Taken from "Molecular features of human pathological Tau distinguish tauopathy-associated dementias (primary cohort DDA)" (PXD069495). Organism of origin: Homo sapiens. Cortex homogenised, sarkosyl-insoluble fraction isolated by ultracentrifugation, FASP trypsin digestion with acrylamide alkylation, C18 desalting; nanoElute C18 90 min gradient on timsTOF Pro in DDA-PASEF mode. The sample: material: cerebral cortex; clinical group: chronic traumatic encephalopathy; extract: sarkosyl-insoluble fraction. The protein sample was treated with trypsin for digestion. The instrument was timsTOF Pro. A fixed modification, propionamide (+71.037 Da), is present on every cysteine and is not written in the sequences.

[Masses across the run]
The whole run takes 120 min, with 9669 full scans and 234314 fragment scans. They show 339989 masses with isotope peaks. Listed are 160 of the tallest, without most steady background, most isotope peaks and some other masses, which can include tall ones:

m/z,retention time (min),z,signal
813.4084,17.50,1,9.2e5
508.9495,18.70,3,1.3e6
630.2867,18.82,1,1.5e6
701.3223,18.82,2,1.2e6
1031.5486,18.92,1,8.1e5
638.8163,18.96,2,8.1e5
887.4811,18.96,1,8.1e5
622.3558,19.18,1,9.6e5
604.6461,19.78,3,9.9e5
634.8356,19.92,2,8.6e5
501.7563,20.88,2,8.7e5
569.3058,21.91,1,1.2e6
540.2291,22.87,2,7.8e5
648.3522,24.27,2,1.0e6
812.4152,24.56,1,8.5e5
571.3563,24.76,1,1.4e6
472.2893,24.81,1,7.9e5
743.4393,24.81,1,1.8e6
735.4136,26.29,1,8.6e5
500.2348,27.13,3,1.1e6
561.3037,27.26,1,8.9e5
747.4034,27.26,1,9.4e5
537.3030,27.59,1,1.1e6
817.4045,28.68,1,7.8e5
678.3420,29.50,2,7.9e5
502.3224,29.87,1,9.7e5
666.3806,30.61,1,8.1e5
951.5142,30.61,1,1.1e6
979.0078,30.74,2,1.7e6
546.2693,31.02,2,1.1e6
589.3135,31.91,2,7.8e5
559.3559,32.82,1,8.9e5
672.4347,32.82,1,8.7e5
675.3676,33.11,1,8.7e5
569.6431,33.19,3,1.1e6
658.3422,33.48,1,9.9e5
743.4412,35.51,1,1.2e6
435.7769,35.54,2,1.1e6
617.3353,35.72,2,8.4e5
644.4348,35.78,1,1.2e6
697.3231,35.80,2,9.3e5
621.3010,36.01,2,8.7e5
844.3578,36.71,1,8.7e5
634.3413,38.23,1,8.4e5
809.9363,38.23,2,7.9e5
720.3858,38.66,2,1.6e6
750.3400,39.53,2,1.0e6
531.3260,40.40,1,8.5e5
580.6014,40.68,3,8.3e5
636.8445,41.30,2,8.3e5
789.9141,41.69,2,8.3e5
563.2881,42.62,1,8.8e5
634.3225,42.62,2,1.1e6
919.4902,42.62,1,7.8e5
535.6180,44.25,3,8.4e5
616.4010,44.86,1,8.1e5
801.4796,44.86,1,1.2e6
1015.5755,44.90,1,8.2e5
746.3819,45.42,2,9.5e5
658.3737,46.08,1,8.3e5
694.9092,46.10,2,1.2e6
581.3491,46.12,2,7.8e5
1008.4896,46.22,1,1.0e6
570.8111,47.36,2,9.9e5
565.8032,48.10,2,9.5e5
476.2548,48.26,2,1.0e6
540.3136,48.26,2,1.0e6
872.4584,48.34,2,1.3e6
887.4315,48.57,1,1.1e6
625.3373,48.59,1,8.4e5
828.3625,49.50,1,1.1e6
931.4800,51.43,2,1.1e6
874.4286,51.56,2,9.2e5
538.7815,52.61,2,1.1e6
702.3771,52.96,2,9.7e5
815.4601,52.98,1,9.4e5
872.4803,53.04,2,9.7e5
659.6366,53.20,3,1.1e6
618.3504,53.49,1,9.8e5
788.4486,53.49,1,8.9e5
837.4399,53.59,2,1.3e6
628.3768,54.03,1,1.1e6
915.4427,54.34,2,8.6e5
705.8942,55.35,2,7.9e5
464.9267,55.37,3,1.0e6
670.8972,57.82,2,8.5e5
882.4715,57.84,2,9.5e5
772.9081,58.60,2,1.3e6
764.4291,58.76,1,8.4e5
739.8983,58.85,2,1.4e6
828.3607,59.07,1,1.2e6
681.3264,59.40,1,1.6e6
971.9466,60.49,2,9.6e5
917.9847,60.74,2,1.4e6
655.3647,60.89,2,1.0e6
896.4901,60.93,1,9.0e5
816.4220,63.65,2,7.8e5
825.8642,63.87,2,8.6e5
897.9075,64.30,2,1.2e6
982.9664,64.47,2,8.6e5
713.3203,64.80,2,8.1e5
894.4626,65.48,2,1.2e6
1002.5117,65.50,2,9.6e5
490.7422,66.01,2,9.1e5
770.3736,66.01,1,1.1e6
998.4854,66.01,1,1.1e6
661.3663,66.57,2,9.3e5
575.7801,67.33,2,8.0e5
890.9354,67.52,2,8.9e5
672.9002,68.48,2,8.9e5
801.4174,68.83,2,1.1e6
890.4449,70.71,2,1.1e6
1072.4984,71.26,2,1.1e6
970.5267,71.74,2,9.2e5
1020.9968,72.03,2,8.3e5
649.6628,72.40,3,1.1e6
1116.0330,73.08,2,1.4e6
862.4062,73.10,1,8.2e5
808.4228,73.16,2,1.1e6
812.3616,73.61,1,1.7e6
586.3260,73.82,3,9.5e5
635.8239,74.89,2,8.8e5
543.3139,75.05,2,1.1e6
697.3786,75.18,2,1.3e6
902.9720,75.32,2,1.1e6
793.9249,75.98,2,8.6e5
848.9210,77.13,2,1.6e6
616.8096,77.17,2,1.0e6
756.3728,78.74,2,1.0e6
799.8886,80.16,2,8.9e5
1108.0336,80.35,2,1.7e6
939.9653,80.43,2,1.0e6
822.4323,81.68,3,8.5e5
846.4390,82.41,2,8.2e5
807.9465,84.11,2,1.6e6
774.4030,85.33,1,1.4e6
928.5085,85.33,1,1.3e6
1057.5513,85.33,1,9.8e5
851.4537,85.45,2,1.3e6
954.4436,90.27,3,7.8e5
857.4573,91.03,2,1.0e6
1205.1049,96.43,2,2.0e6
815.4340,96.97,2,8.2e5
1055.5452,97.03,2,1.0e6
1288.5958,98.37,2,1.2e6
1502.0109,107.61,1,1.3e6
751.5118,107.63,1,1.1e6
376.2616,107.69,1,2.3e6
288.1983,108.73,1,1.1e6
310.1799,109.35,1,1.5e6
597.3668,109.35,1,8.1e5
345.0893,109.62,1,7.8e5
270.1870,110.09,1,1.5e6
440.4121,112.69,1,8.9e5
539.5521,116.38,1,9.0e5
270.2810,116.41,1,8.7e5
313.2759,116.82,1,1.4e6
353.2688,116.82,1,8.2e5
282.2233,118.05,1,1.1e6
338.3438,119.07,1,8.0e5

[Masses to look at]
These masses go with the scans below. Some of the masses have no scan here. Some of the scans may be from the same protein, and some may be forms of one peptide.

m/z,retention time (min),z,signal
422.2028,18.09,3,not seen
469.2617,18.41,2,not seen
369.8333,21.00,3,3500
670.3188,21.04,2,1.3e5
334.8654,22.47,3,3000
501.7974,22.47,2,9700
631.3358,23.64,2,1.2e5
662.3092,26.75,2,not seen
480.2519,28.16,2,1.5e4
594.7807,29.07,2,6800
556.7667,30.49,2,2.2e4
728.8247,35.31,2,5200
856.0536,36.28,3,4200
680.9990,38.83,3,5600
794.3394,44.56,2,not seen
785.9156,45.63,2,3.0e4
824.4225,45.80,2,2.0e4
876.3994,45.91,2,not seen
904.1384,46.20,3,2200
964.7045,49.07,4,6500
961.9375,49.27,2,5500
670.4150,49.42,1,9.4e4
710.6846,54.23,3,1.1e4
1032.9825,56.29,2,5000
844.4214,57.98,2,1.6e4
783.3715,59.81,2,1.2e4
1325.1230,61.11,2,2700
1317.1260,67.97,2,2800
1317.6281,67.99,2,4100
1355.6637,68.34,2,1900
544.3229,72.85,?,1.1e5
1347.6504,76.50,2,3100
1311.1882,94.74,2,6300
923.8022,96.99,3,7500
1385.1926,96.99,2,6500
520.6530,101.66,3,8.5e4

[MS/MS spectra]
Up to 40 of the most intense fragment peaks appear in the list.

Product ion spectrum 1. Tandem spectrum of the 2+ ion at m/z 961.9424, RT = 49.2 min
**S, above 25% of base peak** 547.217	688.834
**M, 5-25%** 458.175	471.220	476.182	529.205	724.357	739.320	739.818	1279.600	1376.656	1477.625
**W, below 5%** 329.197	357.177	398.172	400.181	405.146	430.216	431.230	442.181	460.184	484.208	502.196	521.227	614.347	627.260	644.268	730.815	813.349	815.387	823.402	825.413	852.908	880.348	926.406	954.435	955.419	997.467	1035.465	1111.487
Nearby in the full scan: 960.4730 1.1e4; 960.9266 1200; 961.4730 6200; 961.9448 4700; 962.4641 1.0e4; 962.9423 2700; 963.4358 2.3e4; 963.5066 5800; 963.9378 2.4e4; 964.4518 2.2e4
Peptide matches:
#1 SMADAAPPGQSSSPFYGPR (fairly confident)
Matched peaks:
  688.834 y13++
  547.217 b6
  1376.656 y13
  476.182 b5
  458.175 b5-H2O
  724.357 y14++
  529.205 b6-H2O
  1279.600 y12
  644.268 b7
  405.146 b4
  852.908 y17++
  926.406 b10
  997.467 y9
  329.197 y3
  823.402 y7

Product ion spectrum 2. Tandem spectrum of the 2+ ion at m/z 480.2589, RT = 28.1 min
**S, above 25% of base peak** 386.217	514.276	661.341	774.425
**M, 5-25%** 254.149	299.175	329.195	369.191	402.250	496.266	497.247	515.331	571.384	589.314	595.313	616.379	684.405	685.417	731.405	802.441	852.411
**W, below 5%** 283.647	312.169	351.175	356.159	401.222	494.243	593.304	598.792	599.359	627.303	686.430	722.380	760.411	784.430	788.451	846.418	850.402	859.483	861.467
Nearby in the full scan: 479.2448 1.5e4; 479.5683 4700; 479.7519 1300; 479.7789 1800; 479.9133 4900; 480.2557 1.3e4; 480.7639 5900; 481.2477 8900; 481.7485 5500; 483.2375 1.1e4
Peptide matches:
#1 GQLFQGPGR (confident)
Matched peaks:
  661.341 y6
  774.425 y7
  514.276 y5
  386.217 y4
  497.247 y5-NH3
  329.195 y3
  369.191 y4-NH3
  299.175 b3
  312.169 y3-NH3

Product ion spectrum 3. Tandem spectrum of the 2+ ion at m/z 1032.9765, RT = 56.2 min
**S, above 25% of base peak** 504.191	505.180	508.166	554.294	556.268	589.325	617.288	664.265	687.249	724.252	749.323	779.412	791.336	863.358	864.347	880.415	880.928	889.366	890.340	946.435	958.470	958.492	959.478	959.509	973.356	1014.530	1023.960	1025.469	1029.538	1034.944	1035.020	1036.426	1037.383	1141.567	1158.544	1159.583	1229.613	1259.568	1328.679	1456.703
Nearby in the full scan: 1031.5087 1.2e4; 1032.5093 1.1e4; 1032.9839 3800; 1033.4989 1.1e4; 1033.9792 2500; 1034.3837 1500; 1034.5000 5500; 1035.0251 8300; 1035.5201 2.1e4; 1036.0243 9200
Peptide matches:
#1 SSMSDTNLAEAGLNYHAQR (leaning)
Matched peaks:
  1229.613 y11
  1029.538 y9
  1023.960 precursor-H2O++
  1158.544 y10
  1456.703 y13
  880.415 y16++
  958.492 y8
  1259.568 b13-H2O
  889.366 b9-H2O
  890.340 b9-NH3
  508.166 b5
  1036.426 b10

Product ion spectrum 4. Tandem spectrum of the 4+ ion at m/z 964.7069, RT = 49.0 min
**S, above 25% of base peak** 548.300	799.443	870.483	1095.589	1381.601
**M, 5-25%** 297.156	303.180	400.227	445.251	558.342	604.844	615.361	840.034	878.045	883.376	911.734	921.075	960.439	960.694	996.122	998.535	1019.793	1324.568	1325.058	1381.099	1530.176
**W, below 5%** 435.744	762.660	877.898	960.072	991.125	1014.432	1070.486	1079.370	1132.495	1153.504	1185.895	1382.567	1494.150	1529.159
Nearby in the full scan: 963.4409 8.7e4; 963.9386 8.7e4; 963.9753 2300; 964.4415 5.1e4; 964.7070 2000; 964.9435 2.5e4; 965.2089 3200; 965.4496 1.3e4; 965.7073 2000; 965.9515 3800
Peptide matches:
#1 SPSPSSTAHSYGHSPTTANYGSQTEDLPQAPSGLAAAGR (tentative)
Matched peaks:
  799.443 y9
  548.300 y12++
  1095.589 y12
  1381.601 b27++ 13C
  870.483 y10
  1381.099 b27++
  400.227 y9++
  1019.793 b30+++
  883.376 b26+++
  921.075 b27+++
  998.535 y11
  604.844 y13++
  960.439 precursor-NH3++++
  303.180 y3
  297.156 internal-PQA
  960.694 precursor-NH3++++ 13C
  996.122 b29+++
  445.251 y5
  1324.568 b26++
  615.361 y7
  558.342 y6
  435.744 y10++
  1529.159 b30++

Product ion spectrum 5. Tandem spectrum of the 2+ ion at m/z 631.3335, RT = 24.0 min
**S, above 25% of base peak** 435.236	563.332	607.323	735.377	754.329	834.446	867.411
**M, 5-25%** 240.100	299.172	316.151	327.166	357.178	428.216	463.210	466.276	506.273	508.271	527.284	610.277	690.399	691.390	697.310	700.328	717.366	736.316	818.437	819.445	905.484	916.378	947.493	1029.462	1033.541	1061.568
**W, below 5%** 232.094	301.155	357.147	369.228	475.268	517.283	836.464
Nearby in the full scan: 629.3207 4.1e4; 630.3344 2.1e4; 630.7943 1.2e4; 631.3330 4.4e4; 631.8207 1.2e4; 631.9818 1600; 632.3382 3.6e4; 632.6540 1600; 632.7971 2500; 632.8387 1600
Peptide matches:
#1 VEQAVQTAPYR (confident)
Matched peaks:
  735.377 y6
  834.446 y7
  607.323 y5
  435.236 y3
  905.484 y8
  428.216 b4
  357.178 b3
  506.273 y4
  508.271 y9-H2O++
  1033.541 y9
  527.284 b5
  299.172 internal-QAV
  717.366 y6-H2O
  517.283 y9++

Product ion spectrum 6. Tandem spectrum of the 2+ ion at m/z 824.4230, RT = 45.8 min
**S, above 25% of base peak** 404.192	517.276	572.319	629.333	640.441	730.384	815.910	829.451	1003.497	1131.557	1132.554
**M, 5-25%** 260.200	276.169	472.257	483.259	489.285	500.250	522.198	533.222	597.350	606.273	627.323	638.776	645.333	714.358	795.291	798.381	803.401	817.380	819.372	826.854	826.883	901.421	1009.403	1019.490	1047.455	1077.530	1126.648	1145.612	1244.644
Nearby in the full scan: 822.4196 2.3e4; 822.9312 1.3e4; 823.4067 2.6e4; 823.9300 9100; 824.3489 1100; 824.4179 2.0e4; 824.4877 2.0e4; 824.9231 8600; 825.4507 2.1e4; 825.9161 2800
Peptide matches:
#1 FGAQLQCVTGPQATR (confident)
Matched peaks:
  730.384 y7
  1003.497 y9
  829.451 y8
  629.333 y6
  815.910 precursor-NH3++
  517.276 b5
  572.319 y5
  1131.557 y10
  404.192 b4
  1244.644 y11
  500.250 b5-NH3
  645.333 b6
  819.372 b7
  276.169 y2
  1019.490 b9
  901.421 b8-NH3
  627.323 b6-H2O

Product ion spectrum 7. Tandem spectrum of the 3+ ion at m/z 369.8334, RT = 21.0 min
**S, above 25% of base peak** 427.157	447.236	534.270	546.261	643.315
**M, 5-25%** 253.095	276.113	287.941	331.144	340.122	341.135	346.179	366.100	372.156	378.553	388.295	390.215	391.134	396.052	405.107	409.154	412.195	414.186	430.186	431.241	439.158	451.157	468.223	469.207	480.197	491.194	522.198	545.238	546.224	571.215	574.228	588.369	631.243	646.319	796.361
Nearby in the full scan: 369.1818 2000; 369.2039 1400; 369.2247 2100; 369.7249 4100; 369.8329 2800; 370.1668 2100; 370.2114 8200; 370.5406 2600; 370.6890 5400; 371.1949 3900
Peptide matches:
#1 SSHDFSGWGK (confident)
Matched peaks:
  427.157 b4
  447.236 y4
  534.270 y5
  390.215 y3
  796.361 y7
  574.228 b5
  331.144 internal-SGW
  409.154 b4-H2O

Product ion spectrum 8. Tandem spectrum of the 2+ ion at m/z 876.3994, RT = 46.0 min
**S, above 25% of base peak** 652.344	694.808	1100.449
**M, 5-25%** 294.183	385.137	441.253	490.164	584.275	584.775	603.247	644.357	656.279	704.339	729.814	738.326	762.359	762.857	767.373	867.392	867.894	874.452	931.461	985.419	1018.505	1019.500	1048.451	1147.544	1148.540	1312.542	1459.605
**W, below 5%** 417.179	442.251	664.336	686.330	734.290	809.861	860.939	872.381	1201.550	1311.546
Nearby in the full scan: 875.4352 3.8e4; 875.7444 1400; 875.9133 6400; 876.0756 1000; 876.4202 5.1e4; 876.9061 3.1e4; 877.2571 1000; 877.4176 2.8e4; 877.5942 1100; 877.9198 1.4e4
Peptide matches:
#1 DACELESGTEPCVVR as its M+2 isotope (fairly confident)
Matched peaks:
  644.357 y5
  603.247 b5
  1148.540 y10 13C
  490.164 b4
  1019.500 y9 13C
  1147.544 y10
  874.452 y7
  1018.505 y9
  931.461 y8
  686.330 y12-H2O++

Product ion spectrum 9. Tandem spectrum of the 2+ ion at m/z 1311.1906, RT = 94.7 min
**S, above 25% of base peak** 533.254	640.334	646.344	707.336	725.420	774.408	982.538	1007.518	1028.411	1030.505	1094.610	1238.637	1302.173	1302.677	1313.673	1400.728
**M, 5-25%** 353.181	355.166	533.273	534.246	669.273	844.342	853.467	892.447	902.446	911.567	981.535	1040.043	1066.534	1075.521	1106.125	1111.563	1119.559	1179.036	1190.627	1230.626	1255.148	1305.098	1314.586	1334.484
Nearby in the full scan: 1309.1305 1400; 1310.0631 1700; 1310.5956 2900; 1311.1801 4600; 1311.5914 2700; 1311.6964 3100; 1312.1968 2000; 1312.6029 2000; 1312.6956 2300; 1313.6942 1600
Peptide matches:
#1 LQLEQIQQLQQQLQQQLEEQK (confident)
Matched peaks:
  725.420 b6
  646.344 y5
  1302.677 precursor-NH3++
  1094.610 b9
  774.408 y6
  1302.173 precursor-H2O++
  1030.505 y8
  533.254 y4
  981.535 b8
  1190.627 y19++
  902.446 y7
  853.467 b7

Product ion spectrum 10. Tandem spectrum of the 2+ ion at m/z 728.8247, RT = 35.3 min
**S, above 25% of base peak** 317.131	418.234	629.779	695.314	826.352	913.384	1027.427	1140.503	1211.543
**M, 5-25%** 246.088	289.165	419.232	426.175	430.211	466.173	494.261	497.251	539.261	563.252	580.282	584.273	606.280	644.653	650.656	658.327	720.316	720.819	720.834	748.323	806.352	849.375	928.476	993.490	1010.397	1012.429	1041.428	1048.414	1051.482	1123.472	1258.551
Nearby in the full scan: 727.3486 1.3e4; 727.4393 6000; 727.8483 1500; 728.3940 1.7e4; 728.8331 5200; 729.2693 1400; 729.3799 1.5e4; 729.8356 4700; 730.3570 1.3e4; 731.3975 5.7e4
Peptide matches:
#1 CAALNSMDQYGGR (confident)
Matched peaks:
  1027.427 y9
  913.384 y8
  317.131 b3
  826.352 y7
  695.314 y6
  1211.543 y11
  1140.503 y10
  580.282 y5
  289.165 y3
  430.211 b4
  1010.397 y9-NH3
  563.252 y5-NH3
  246.088 b2
  1123.472 y10-NH3
  606.280 y11++
  720.316 precursor-NH3++

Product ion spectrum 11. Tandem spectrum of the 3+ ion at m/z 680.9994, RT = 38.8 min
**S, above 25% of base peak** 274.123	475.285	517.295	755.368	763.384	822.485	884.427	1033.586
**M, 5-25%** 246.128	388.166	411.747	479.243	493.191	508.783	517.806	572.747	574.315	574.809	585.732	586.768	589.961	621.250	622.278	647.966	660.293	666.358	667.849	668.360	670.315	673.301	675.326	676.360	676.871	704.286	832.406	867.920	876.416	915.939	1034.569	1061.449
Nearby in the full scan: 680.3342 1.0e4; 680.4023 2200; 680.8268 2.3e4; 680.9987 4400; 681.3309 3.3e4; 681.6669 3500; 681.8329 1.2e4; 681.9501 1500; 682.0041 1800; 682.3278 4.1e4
Peptide matches:
#1 VCNQCGFNPNPHLTQVK (confident)
Matched peaks:
  822.485 y7
  1033.586 y9
  763.384 y13++
  274.123 b2
  884.427 y15++
  475.285 y4
  517.295 y9++
  574.315 y10++
  411.747 y7++
  676.360 y12++
  675.326 precursor-NH3+++
  493.191 internal-CGFN
  589.961 y15+++
  246.128 a2
  667.849 y12-NH3++
  388.166 b3
  508.783 y9-NH3++

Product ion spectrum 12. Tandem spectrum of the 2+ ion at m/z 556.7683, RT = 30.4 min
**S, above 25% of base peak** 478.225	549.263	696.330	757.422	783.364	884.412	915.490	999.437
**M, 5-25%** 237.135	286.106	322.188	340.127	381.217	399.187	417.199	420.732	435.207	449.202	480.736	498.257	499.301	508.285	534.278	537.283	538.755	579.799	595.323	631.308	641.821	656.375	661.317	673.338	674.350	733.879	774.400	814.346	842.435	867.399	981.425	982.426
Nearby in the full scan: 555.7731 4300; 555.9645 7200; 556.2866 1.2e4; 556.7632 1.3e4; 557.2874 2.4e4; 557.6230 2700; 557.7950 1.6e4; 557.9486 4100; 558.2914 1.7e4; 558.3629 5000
Peptide matches:
#1 LDTSFASSER (confident)
Matched peaks:
  696.330 y6
  783.364 y7
  884.412 y8
  549.263 y5
  478.225 y4
  999.437 y9
  399.187 b4-H2O
  417.199 b4
  981.425 y9-H2O

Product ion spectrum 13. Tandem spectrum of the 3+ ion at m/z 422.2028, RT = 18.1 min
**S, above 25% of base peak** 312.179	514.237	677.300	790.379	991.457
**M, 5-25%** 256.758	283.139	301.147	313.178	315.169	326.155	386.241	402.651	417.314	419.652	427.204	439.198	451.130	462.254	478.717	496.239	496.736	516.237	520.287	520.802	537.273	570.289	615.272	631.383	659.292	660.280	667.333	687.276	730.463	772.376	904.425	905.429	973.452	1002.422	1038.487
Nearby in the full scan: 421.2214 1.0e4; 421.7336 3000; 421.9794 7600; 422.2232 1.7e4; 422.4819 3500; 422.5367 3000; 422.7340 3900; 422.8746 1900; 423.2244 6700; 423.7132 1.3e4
Peptide matches:
#1 SSVSNIYSDHR (confident)
Matched peaks:
  677.300 y5
  514.237 y4
  312.179 y2
  991.457 y8
  790.379 y6
  660.280 y5-NH3
  659.292 y5-H2O
  905.429 y7 13C
  904.425 y7
  496.239 y8++
  427.204 y3
  570.289 b6-H2O
  973.452 y8-H2O
  772.376 y6-H2O

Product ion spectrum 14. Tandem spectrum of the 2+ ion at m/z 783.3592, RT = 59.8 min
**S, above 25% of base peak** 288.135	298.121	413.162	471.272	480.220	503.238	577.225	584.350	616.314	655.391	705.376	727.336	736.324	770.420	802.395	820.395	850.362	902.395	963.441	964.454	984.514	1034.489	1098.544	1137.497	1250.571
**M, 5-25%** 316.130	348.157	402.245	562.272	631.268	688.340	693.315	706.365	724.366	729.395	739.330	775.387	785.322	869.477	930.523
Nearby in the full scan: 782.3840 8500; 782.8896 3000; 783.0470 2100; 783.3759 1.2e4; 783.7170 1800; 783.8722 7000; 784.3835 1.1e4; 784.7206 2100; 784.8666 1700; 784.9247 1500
Peptide matches:
#1 EWLCLNCQMQR (confident)
Matched peaks:
  850.362 y6
  1137.497 y8
  736.324 y5
  963.441 y7
  1250.571 y9
  288.135 a2
  298.121 b2-H2O
  562.272 y4
  316.130 b2

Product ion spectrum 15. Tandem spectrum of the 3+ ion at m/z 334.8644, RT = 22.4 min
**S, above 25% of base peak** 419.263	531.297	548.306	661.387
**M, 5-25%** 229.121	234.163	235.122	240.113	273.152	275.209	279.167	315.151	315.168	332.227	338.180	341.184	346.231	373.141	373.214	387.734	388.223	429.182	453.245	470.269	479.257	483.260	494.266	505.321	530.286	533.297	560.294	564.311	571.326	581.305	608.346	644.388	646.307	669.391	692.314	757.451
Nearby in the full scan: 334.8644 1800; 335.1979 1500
Peptide matches:
#1 LDLIESGKK (confident)
Matched peaks:
  548.306 y5
  661.387 y6
  419.263 y4
  275.209 y2
  530.286 y5-H2O
  332.227 y3
  229.121 b2
  387.734 y7++
  757.451 y7-NH3

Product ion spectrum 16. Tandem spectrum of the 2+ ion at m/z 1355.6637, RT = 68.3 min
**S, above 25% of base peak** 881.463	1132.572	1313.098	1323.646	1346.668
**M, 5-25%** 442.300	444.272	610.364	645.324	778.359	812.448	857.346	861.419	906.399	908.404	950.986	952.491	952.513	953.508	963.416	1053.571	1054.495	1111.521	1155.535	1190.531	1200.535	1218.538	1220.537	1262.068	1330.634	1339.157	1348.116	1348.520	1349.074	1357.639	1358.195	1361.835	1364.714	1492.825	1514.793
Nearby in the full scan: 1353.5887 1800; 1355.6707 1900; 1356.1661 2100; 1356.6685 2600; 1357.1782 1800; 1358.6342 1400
Peptide matches:
#1 EIGM(+15.99)PFSQGPGTPATTAVAPCPAGLPR (fairly confident)
Matched peaks:
  881.463 y8
  1132.572 y23++
  1346.668 precursor-H2O++
  1200.535 b12-H2O
  610.364 y6
  1218.538 b12
  963.416 b9
  906.399 b8

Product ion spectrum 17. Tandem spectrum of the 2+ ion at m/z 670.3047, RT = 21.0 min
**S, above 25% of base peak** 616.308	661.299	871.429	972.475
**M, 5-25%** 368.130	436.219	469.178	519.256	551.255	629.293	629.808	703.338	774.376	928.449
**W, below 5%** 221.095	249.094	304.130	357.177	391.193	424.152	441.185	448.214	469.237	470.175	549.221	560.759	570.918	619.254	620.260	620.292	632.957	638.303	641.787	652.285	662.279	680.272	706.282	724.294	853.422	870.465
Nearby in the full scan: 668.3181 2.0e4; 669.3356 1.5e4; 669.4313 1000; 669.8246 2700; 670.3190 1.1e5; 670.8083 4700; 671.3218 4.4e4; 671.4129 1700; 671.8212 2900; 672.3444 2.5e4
Peptide matches:
#1 GYM(+15.99)TPASPAGSER (confident)
Matched peaks:
  871.429 y9
  661.299 precursor-H2O++
  972.475 y10
  616.308 y6
  469.178 b4
  368.130 b3
  703.338 y7
  774.376 y8
  551.255 y11-H2O++
  519.256 y5
  436.219 y9++
  706.282 b7-H2O
  304.130 b3-CH4SO
  638.303 precursor-CH4SO++
  724.294 b7
  641.787 y12++
  853.422 y9-H2O
  619.254 b6-H2O
  448.214 y4
  357.177 internal-TPAS
  391.193 y3
  221.095 b2
  441.185 a4

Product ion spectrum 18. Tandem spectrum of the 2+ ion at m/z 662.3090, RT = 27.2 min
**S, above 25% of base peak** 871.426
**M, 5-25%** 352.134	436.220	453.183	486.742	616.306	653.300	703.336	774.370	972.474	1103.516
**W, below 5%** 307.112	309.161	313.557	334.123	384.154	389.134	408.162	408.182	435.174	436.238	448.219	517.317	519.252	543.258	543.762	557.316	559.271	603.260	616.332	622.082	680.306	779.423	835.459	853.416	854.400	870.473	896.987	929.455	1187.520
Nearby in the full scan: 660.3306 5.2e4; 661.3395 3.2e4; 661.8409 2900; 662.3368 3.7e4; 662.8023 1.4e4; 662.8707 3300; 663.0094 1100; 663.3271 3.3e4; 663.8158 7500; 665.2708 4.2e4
Against scan 17, this peptide measures about 15.99 Da lighter. Shared peaks include that scan's y4, y5, y6, y7, y8, y9, y9++ and y10. Shifted by that mass: that scan's b3 to 352.134, b4 to 453.183.
Peptide matches:
#1 GYMTPASPAGSER (confident)
Matched peaks:
  871.426 y9
  616.306 y6
  453.183 b4
  703.336 y7
  972.474 y10
  436.220 y9++
  653.300 precursor-H2O++
  486.742 y10++
  774.370 y8
  352.134 b3
  1103.516 y11
  543.762 y11-H2O++ 13C
  543.258 y11-H2O++
  853.416 y9-H2O
  519.252 y5
  854.400 y9-NH3
  603.260 b6-H2O
  435.174 b4-H2O
  448.219 y4
  334.123 b3-H2O

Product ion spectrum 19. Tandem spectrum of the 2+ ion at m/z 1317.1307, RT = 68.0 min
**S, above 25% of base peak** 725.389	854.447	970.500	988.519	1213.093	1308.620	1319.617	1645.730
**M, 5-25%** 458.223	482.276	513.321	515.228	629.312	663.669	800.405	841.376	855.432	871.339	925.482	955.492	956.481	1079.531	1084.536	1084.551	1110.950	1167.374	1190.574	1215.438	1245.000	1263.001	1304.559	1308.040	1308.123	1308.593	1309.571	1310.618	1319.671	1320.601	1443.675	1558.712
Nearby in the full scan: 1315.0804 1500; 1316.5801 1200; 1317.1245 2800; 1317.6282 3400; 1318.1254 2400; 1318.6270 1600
Peptide matches:
#1 AMSSVGIQTISDCSVQTEPDQLPR (fairly confident)
Matched peaks:
  725.389 y6
  970.500 b10-H2O
  1308.620 precursor-NH3++
  854.447 y7
  988.519 b10
  1645.730 y14
  955.492 y8
  1308.123 precursor-H2O++
  1443.675 y12
  1190.574 b12
  1079.531 y19++
  1558.712 y13
  515.228 b6-H2O
  458.223 internal-VQTE
  513.321 y4

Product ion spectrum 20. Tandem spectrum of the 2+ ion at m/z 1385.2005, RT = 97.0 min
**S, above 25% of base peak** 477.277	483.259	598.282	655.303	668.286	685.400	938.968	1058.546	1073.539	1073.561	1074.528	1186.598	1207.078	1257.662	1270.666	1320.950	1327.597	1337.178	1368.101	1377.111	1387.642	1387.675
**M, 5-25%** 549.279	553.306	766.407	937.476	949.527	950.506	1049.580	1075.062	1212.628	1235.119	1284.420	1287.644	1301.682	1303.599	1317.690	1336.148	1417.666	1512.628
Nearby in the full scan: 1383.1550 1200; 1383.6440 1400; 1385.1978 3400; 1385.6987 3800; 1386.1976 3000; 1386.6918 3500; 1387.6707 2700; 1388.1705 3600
Peptide matches:
#1 VPSAGADGPLALYGWGALPAENISLCR (fairly confident)
Matched peaks:
  598.282 b7
  1257.662 y11
  483.259 b6
  1073.539 y9
  655.303 b8
  1212.628 b13
  549.279 y4
  1235.119 y24-NH3++

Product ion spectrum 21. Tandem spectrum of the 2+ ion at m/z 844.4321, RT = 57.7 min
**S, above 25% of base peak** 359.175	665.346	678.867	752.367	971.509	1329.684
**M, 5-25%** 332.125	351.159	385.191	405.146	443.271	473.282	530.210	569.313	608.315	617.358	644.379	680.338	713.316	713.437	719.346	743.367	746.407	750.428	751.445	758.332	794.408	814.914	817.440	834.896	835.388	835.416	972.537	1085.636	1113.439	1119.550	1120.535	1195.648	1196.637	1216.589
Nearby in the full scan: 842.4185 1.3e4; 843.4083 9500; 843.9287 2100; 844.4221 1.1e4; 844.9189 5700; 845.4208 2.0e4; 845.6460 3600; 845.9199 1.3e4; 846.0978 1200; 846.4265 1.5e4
Peptide matches:
#1 AICPLCQAELNVGSK (confident)
Matched peaks:
  752.367 y13++
  665.346 y12++
  359.175 b3
  1329.684 y12
  817.440 y8
  617.358 y6
  746.407 y7
  1119.550 y10
  569.313 b5
  385.191 internal-ICP
  743.367 b6
  835.416 precursor-H2O++

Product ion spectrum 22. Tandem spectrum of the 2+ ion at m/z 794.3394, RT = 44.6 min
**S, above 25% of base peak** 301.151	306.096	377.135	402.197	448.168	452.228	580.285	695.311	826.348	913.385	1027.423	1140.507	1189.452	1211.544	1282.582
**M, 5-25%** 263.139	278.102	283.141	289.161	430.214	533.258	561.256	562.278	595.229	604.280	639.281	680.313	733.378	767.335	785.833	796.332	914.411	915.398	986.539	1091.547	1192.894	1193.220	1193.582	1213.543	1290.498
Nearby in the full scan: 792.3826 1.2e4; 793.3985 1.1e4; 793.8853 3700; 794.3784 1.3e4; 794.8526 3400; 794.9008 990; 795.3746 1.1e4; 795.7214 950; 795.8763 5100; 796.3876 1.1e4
Relative to scan 10, this peptide measures about 131.03 Da heavier. Recurring here: scan 10's y3, y5, y6, y7, y8, y9, y10 and y11. Shifted by that mass: that scan's b3 to 448.168 (b4 here).
Peptide matches:
#1 MCAALNSMDQYGGR (confident)
Matched peaks:
  1027.423 y9
  448.168 b4
  913.385 y8
  1282.582 y12
  1140.507 y10
  452.228 y4
  1211.544 y11
  826.348 y7
  695.311 y6
  377.135 b3
  580.285 y5
  306.096 b2
  278.102 a2
  533.258 a5
  561.256 b5
  430.214 internal-CAAL
  289.161 y3
  785.833 precursor-NH3++

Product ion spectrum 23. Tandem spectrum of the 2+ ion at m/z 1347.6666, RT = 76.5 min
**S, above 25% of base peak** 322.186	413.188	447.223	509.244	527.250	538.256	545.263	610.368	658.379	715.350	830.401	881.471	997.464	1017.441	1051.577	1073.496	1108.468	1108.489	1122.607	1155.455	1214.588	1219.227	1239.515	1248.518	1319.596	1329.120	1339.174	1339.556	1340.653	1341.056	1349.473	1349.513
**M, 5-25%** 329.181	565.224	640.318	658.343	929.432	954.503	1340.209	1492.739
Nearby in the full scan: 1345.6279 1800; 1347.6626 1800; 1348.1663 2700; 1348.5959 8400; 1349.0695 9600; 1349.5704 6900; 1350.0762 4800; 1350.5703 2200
Peptide matches:
#1 EIGMPFSQGPGTPATTAVAPCPAGLPR (tentative)
Matched peaks:
  881.471 y8
  610.368 y6
  1339.174 precursor-NH3++
  413.188 b4-H2O
  1122.607 y11
  1051.577 y10
  929.432 b9-H2O

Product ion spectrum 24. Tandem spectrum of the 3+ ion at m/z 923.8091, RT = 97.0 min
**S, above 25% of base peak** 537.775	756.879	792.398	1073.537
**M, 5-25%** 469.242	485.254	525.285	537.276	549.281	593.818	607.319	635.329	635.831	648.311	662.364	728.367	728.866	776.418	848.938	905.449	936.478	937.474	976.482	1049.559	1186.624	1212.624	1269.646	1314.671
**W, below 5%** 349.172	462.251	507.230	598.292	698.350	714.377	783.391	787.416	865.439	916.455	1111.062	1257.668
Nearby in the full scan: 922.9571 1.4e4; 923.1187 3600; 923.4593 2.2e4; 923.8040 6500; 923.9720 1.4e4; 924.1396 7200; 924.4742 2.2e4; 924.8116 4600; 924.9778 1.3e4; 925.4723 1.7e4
The same neutral mass as scan 20, in a different charge state and at about the same time. The peaks in common include scan 20's b7, b13, y4, y9 and y11.
Peptide matches:
#1 VPSAGADGPLALYGWGALPAENISLCR (confident)
Matched peaks:
  1073.537 y9
  537.775 y9++ 13C
  537.276 y9++
  1049.559 b12
  1269.646 b14
  549.281 y4
  1186.624 y10
  937.474 b11 13C
  936.478 b11
  1212.624 b13
  1314.671 y12
  593.818 y10++
  776.418 y6
  662.364 y5
  905.449 y7
  976.482 y8
  865.439 b10
  598.292 b7
  462.251 y3
  1257.668 y11

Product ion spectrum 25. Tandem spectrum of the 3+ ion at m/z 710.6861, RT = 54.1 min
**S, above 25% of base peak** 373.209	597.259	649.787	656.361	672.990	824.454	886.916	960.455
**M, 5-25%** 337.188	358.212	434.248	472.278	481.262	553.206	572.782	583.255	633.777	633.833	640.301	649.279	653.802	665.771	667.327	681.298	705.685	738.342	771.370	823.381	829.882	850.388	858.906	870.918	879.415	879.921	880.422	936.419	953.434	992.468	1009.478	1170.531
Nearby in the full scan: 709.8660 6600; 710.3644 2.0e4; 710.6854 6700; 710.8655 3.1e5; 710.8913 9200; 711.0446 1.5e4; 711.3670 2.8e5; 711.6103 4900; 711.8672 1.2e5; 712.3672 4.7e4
Peptide matches:
#1 LPFGSSCTGTFHPAPSVPEK (confident)
Matched peaks:
  672.990 y19+++
  824.454 y8
  373.209 y3
  960.455 y18++
  656.361 y6
  886.916 y17++
  653.802 b12++
  771.370 y14++
  992.468 b19++
  481.262 y9++
  880.422 b17++ 13C2
  358.212 b3
  829.882 b16++
  879.921 b17++ 13C
  879.415 b17++
  472.278 y4
  633.833 y12++

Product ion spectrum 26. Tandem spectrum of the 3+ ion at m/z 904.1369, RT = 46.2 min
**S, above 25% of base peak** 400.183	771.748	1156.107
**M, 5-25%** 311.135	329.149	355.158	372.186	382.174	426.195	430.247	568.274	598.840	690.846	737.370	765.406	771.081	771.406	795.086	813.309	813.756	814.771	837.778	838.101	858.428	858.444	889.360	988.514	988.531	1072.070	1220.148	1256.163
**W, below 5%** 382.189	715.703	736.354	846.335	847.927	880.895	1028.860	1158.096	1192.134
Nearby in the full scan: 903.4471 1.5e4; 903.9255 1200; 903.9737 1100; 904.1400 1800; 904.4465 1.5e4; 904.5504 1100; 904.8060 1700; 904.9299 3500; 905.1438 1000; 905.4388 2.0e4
Peptide matches:
#1 EAAGAPAPAPLAGQKPPADAAPGGGSGALSR (tentative)
Matched peaks:
  1156.107 y26++
  400.183 b5
  372.186 y9-H2O++
  1072.070 y24++
  329.149 b4
  858.444 y10
  568.274 b7
  311.135 b4-H2O
  690.846 y16++
  1220.148 y28++
  382.174 b5-H2O
  426.195 internal-PADAA
  736.354 b9

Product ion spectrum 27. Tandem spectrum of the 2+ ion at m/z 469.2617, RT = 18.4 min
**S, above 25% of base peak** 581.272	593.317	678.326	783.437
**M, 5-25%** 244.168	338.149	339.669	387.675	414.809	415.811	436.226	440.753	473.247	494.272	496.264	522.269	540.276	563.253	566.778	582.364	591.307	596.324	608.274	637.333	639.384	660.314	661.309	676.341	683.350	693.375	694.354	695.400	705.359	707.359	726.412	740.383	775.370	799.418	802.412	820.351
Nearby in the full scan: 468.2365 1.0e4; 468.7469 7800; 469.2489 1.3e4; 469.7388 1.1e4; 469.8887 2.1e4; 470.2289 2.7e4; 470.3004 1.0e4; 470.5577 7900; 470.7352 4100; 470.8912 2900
Peptide matches:
#1 GPGSGPGALPK (confident)
Matched peaks:
  783.437 y9
  581.272 b8
  639.384 y7
  582.364 y6
  726.412 y8
  440.753 y10++
  676.341 b9-H2O
  338.149 b5-H2O
  563.253 b8-H2O
  244.168 y2
  694.354 b9

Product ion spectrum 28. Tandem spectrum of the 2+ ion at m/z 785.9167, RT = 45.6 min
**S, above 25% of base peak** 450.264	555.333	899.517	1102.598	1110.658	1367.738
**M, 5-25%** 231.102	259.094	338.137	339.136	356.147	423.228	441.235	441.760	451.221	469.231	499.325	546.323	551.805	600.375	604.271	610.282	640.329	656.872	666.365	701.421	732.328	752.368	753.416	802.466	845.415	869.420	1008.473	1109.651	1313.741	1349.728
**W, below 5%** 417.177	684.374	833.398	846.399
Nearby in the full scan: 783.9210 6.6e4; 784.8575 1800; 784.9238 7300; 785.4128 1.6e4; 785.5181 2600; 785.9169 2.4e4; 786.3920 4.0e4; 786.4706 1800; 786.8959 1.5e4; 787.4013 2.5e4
Peptide matches: no confident match

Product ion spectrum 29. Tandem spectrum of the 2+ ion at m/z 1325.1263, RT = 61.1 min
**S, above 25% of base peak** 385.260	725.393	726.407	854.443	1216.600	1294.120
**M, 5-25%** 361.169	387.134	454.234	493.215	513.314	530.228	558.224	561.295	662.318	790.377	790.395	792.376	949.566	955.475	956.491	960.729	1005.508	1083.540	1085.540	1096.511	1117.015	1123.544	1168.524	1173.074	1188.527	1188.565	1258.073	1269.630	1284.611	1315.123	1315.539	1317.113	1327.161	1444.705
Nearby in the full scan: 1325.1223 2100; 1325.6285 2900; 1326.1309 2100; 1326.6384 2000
Relative to scan 19, this peptide measures about 15.99 Da heavier. Recurring here: that scan's y4, y6, y7 and y8.
Peptide matches:
#1 AM(+15.99)SSVGIQTISDCSVQTEPDQLPR (fairly confident)
Matched peaks:
  725.393 y6
  385.260 y3
  854.443 y7
  662.318 b7
  955.475 y8
  513.314 y4
  790.377 b8
  1269.630 y11
  1188.565 b12-H2O
  1083.540 y9

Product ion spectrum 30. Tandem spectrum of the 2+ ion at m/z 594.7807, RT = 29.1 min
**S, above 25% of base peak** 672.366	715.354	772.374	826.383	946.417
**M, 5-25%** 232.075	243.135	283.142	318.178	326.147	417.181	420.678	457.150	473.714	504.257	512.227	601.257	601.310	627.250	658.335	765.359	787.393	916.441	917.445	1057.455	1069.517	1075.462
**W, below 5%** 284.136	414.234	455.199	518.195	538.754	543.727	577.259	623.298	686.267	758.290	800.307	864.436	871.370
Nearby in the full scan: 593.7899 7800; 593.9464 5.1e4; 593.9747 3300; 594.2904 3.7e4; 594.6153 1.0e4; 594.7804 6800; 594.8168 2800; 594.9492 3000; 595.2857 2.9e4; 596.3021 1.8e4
Peptide matches:
#1 LECGGGPWGNK (confident)
Matched peaks:
  772.374 y8
  946.417 y9
  715.354 y7
  601.310 y5
  318.178 y3
  1075.462 y10
  243.135 b2
  473.714 y9++
  658.335 y6
  1057.455 y10-H2O
  232.075 internal-CG
  417.181 b3
  504.257 y4
  871.370 b8
Likely co-fragmented peptide: CVEDPETGLR (2+), giving b4 518.195, y6 672.366, y7 787.393, y8 916.441

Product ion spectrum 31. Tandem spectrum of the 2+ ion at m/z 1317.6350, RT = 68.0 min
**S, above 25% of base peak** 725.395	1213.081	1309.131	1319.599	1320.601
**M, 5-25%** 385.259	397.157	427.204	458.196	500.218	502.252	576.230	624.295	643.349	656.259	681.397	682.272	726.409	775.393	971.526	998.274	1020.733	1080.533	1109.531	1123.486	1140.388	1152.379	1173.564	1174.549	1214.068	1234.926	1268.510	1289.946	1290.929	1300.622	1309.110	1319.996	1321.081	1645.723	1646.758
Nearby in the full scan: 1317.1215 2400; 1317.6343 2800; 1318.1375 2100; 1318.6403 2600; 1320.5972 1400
Peptide matches:
#1 AMSSVGIQTISDCSVQTEPDQLPR as its M+1 isotope (doubtful)
Matched peaks:
  725.395 y6
  1645.723 y14
  385.259 y3
  1173.564 b12-NH3

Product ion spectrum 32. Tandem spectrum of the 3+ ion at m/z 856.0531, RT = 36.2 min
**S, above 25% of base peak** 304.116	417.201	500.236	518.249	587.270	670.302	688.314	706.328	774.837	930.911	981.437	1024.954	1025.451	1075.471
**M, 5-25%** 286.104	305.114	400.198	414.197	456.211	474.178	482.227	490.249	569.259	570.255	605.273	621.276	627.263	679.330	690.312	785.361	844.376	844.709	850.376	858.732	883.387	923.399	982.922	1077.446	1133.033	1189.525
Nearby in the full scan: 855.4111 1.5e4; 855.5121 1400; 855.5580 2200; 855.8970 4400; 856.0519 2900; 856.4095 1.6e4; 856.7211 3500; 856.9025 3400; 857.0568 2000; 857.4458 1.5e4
Peptide matches:
#1 TSDLTSTPSQPNFNTCTQCHNK (fairly confident)
Matched peaks:
  930.911 y15++
  1075.471 y18++
  1025.451 y17++ 13C
  688.314 b7-H2O
  706.328 b7
  518.249 b5
  500.236 b5-H2O
  981.437 y16++
  774.837 y12++
  304.116 b3
  1024.954 y17++
  587.270 b6-H2O
  417.201 b4
  490.249 a5
  286.104 b3-H2O
  605.273 b6
  1189.525 y20++
  785.361 b8-H2O
  414.197 internal-TPSQ
  850.376 precursor-NH3+++

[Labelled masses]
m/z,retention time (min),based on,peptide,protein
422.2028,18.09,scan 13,SSVSNIYSDHR,BSN
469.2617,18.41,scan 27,GPGSGPGALPK,BSN
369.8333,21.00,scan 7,SSHDFSGWGK,BSN
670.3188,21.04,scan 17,GYM(+15.99)TPASPAGSER,BSN
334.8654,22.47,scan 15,LDLIESGKK,ALDH1A1
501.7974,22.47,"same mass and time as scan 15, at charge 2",LDLIESGKK,ALDH1A1
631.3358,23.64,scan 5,VEQAVQTAPYR,BSN
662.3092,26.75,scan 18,GYMTPASPAGSER,BSN
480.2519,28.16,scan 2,GQLFQGPGR,BSN
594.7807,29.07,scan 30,LECGGGPWGNK,ALDH1A1
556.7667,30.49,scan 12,LDTSFASSER,BSN
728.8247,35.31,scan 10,CAALNSMDQYGGR,BSN
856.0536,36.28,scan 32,TSDLTSTPSQPNFNTCTQCHNK,BSN
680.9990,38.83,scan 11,VCNQCGFNPNPHLTQVK,BSN
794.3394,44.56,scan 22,MCAALNSMDQYGGR,BSN
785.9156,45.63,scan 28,no label,-
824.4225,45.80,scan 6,FGAQLQCVTGPQATR,PLXNB2
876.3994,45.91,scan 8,DACELESGTEPCVVR as its M+2 isotope,BSN
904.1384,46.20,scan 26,EAAGAPAPAPLAGQKPPADAAPGGGSGALSR (uncertain),"BSN, if the peptide is right"
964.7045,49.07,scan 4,SPSPSSTAHSYGHSPTTANYGSQTEDLPQAPSGLAAAGR (uncertain),"BSN, if the peptide is right"
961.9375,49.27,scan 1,SMADAAPPGQSSSPFYGPR,BSN
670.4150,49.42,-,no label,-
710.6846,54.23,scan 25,LPFGSSCTGTFHPAPSVPEK,BSN
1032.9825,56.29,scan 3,SSMSDTNLAEAGLNYHAQR (uncertain),"BSN, if the peptide is right"
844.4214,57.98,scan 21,AICPLCQAELNVGSK,BSN
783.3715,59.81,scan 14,EWLCLNCQMQR,BSN
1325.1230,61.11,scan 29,AM(+15.99)SSVGIQTISDCSVQTEPDQLPR,BSN
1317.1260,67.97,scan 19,AMSSVGIQTISDCSVQTEPDQLPR,BSN
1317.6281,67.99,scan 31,AMSSVGIQTISDCSVQTEPDQLPR as its M+1 isotope (only a guess),"BSN, if the peptide is right"
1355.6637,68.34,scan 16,EIGM(+15.99)PFSQGPGTPATTAVAPCPAGLPR,BSN
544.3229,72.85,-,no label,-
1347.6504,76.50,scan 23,EIGMPFSQGPGTPATTAVAPCPAGLPR (uncertain),"BSN, if the peptide is right"
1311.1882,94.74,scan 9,LQLEQIQQLQQQLQQQLEEQK,BSN
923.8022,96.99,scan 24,VPSAGADGPLALYGWGALPAENISLCR,BSN
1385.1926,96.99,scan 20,VPSAGADGPLALYGWGALPAENISLCR,BSN
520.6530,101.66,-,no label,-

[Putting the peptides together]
- Scans 1, 2, 5, 7, 8, 9, 10, 11, 12, 13, 14, 16, 17, 18, 19, 20, 21, 22, 24, 25, 27, 29 and 32: 20 peptides of Protein bassoon (BSN, Q9UPA5). These scans cover residues 175-224, 421-431, 463-477, 1369-1408, 1618-1644, 1777-1787, 1907-1945, 2002-2010, 2062-2072, 2101-2114, 2450-2470, 2564-2578, 2660-2683, 2807-2816 and 3455-3464 of its 3926 residues. Scans 3, 4, 23, 26 and 31 may belong here too.
- Scans 15 and 30: 2 peptides of Aldehyde dehydrogenase 1A1 (ALDH1A1, P00352). These scans cover residues 355-363 and 368-378 of its 501 residues.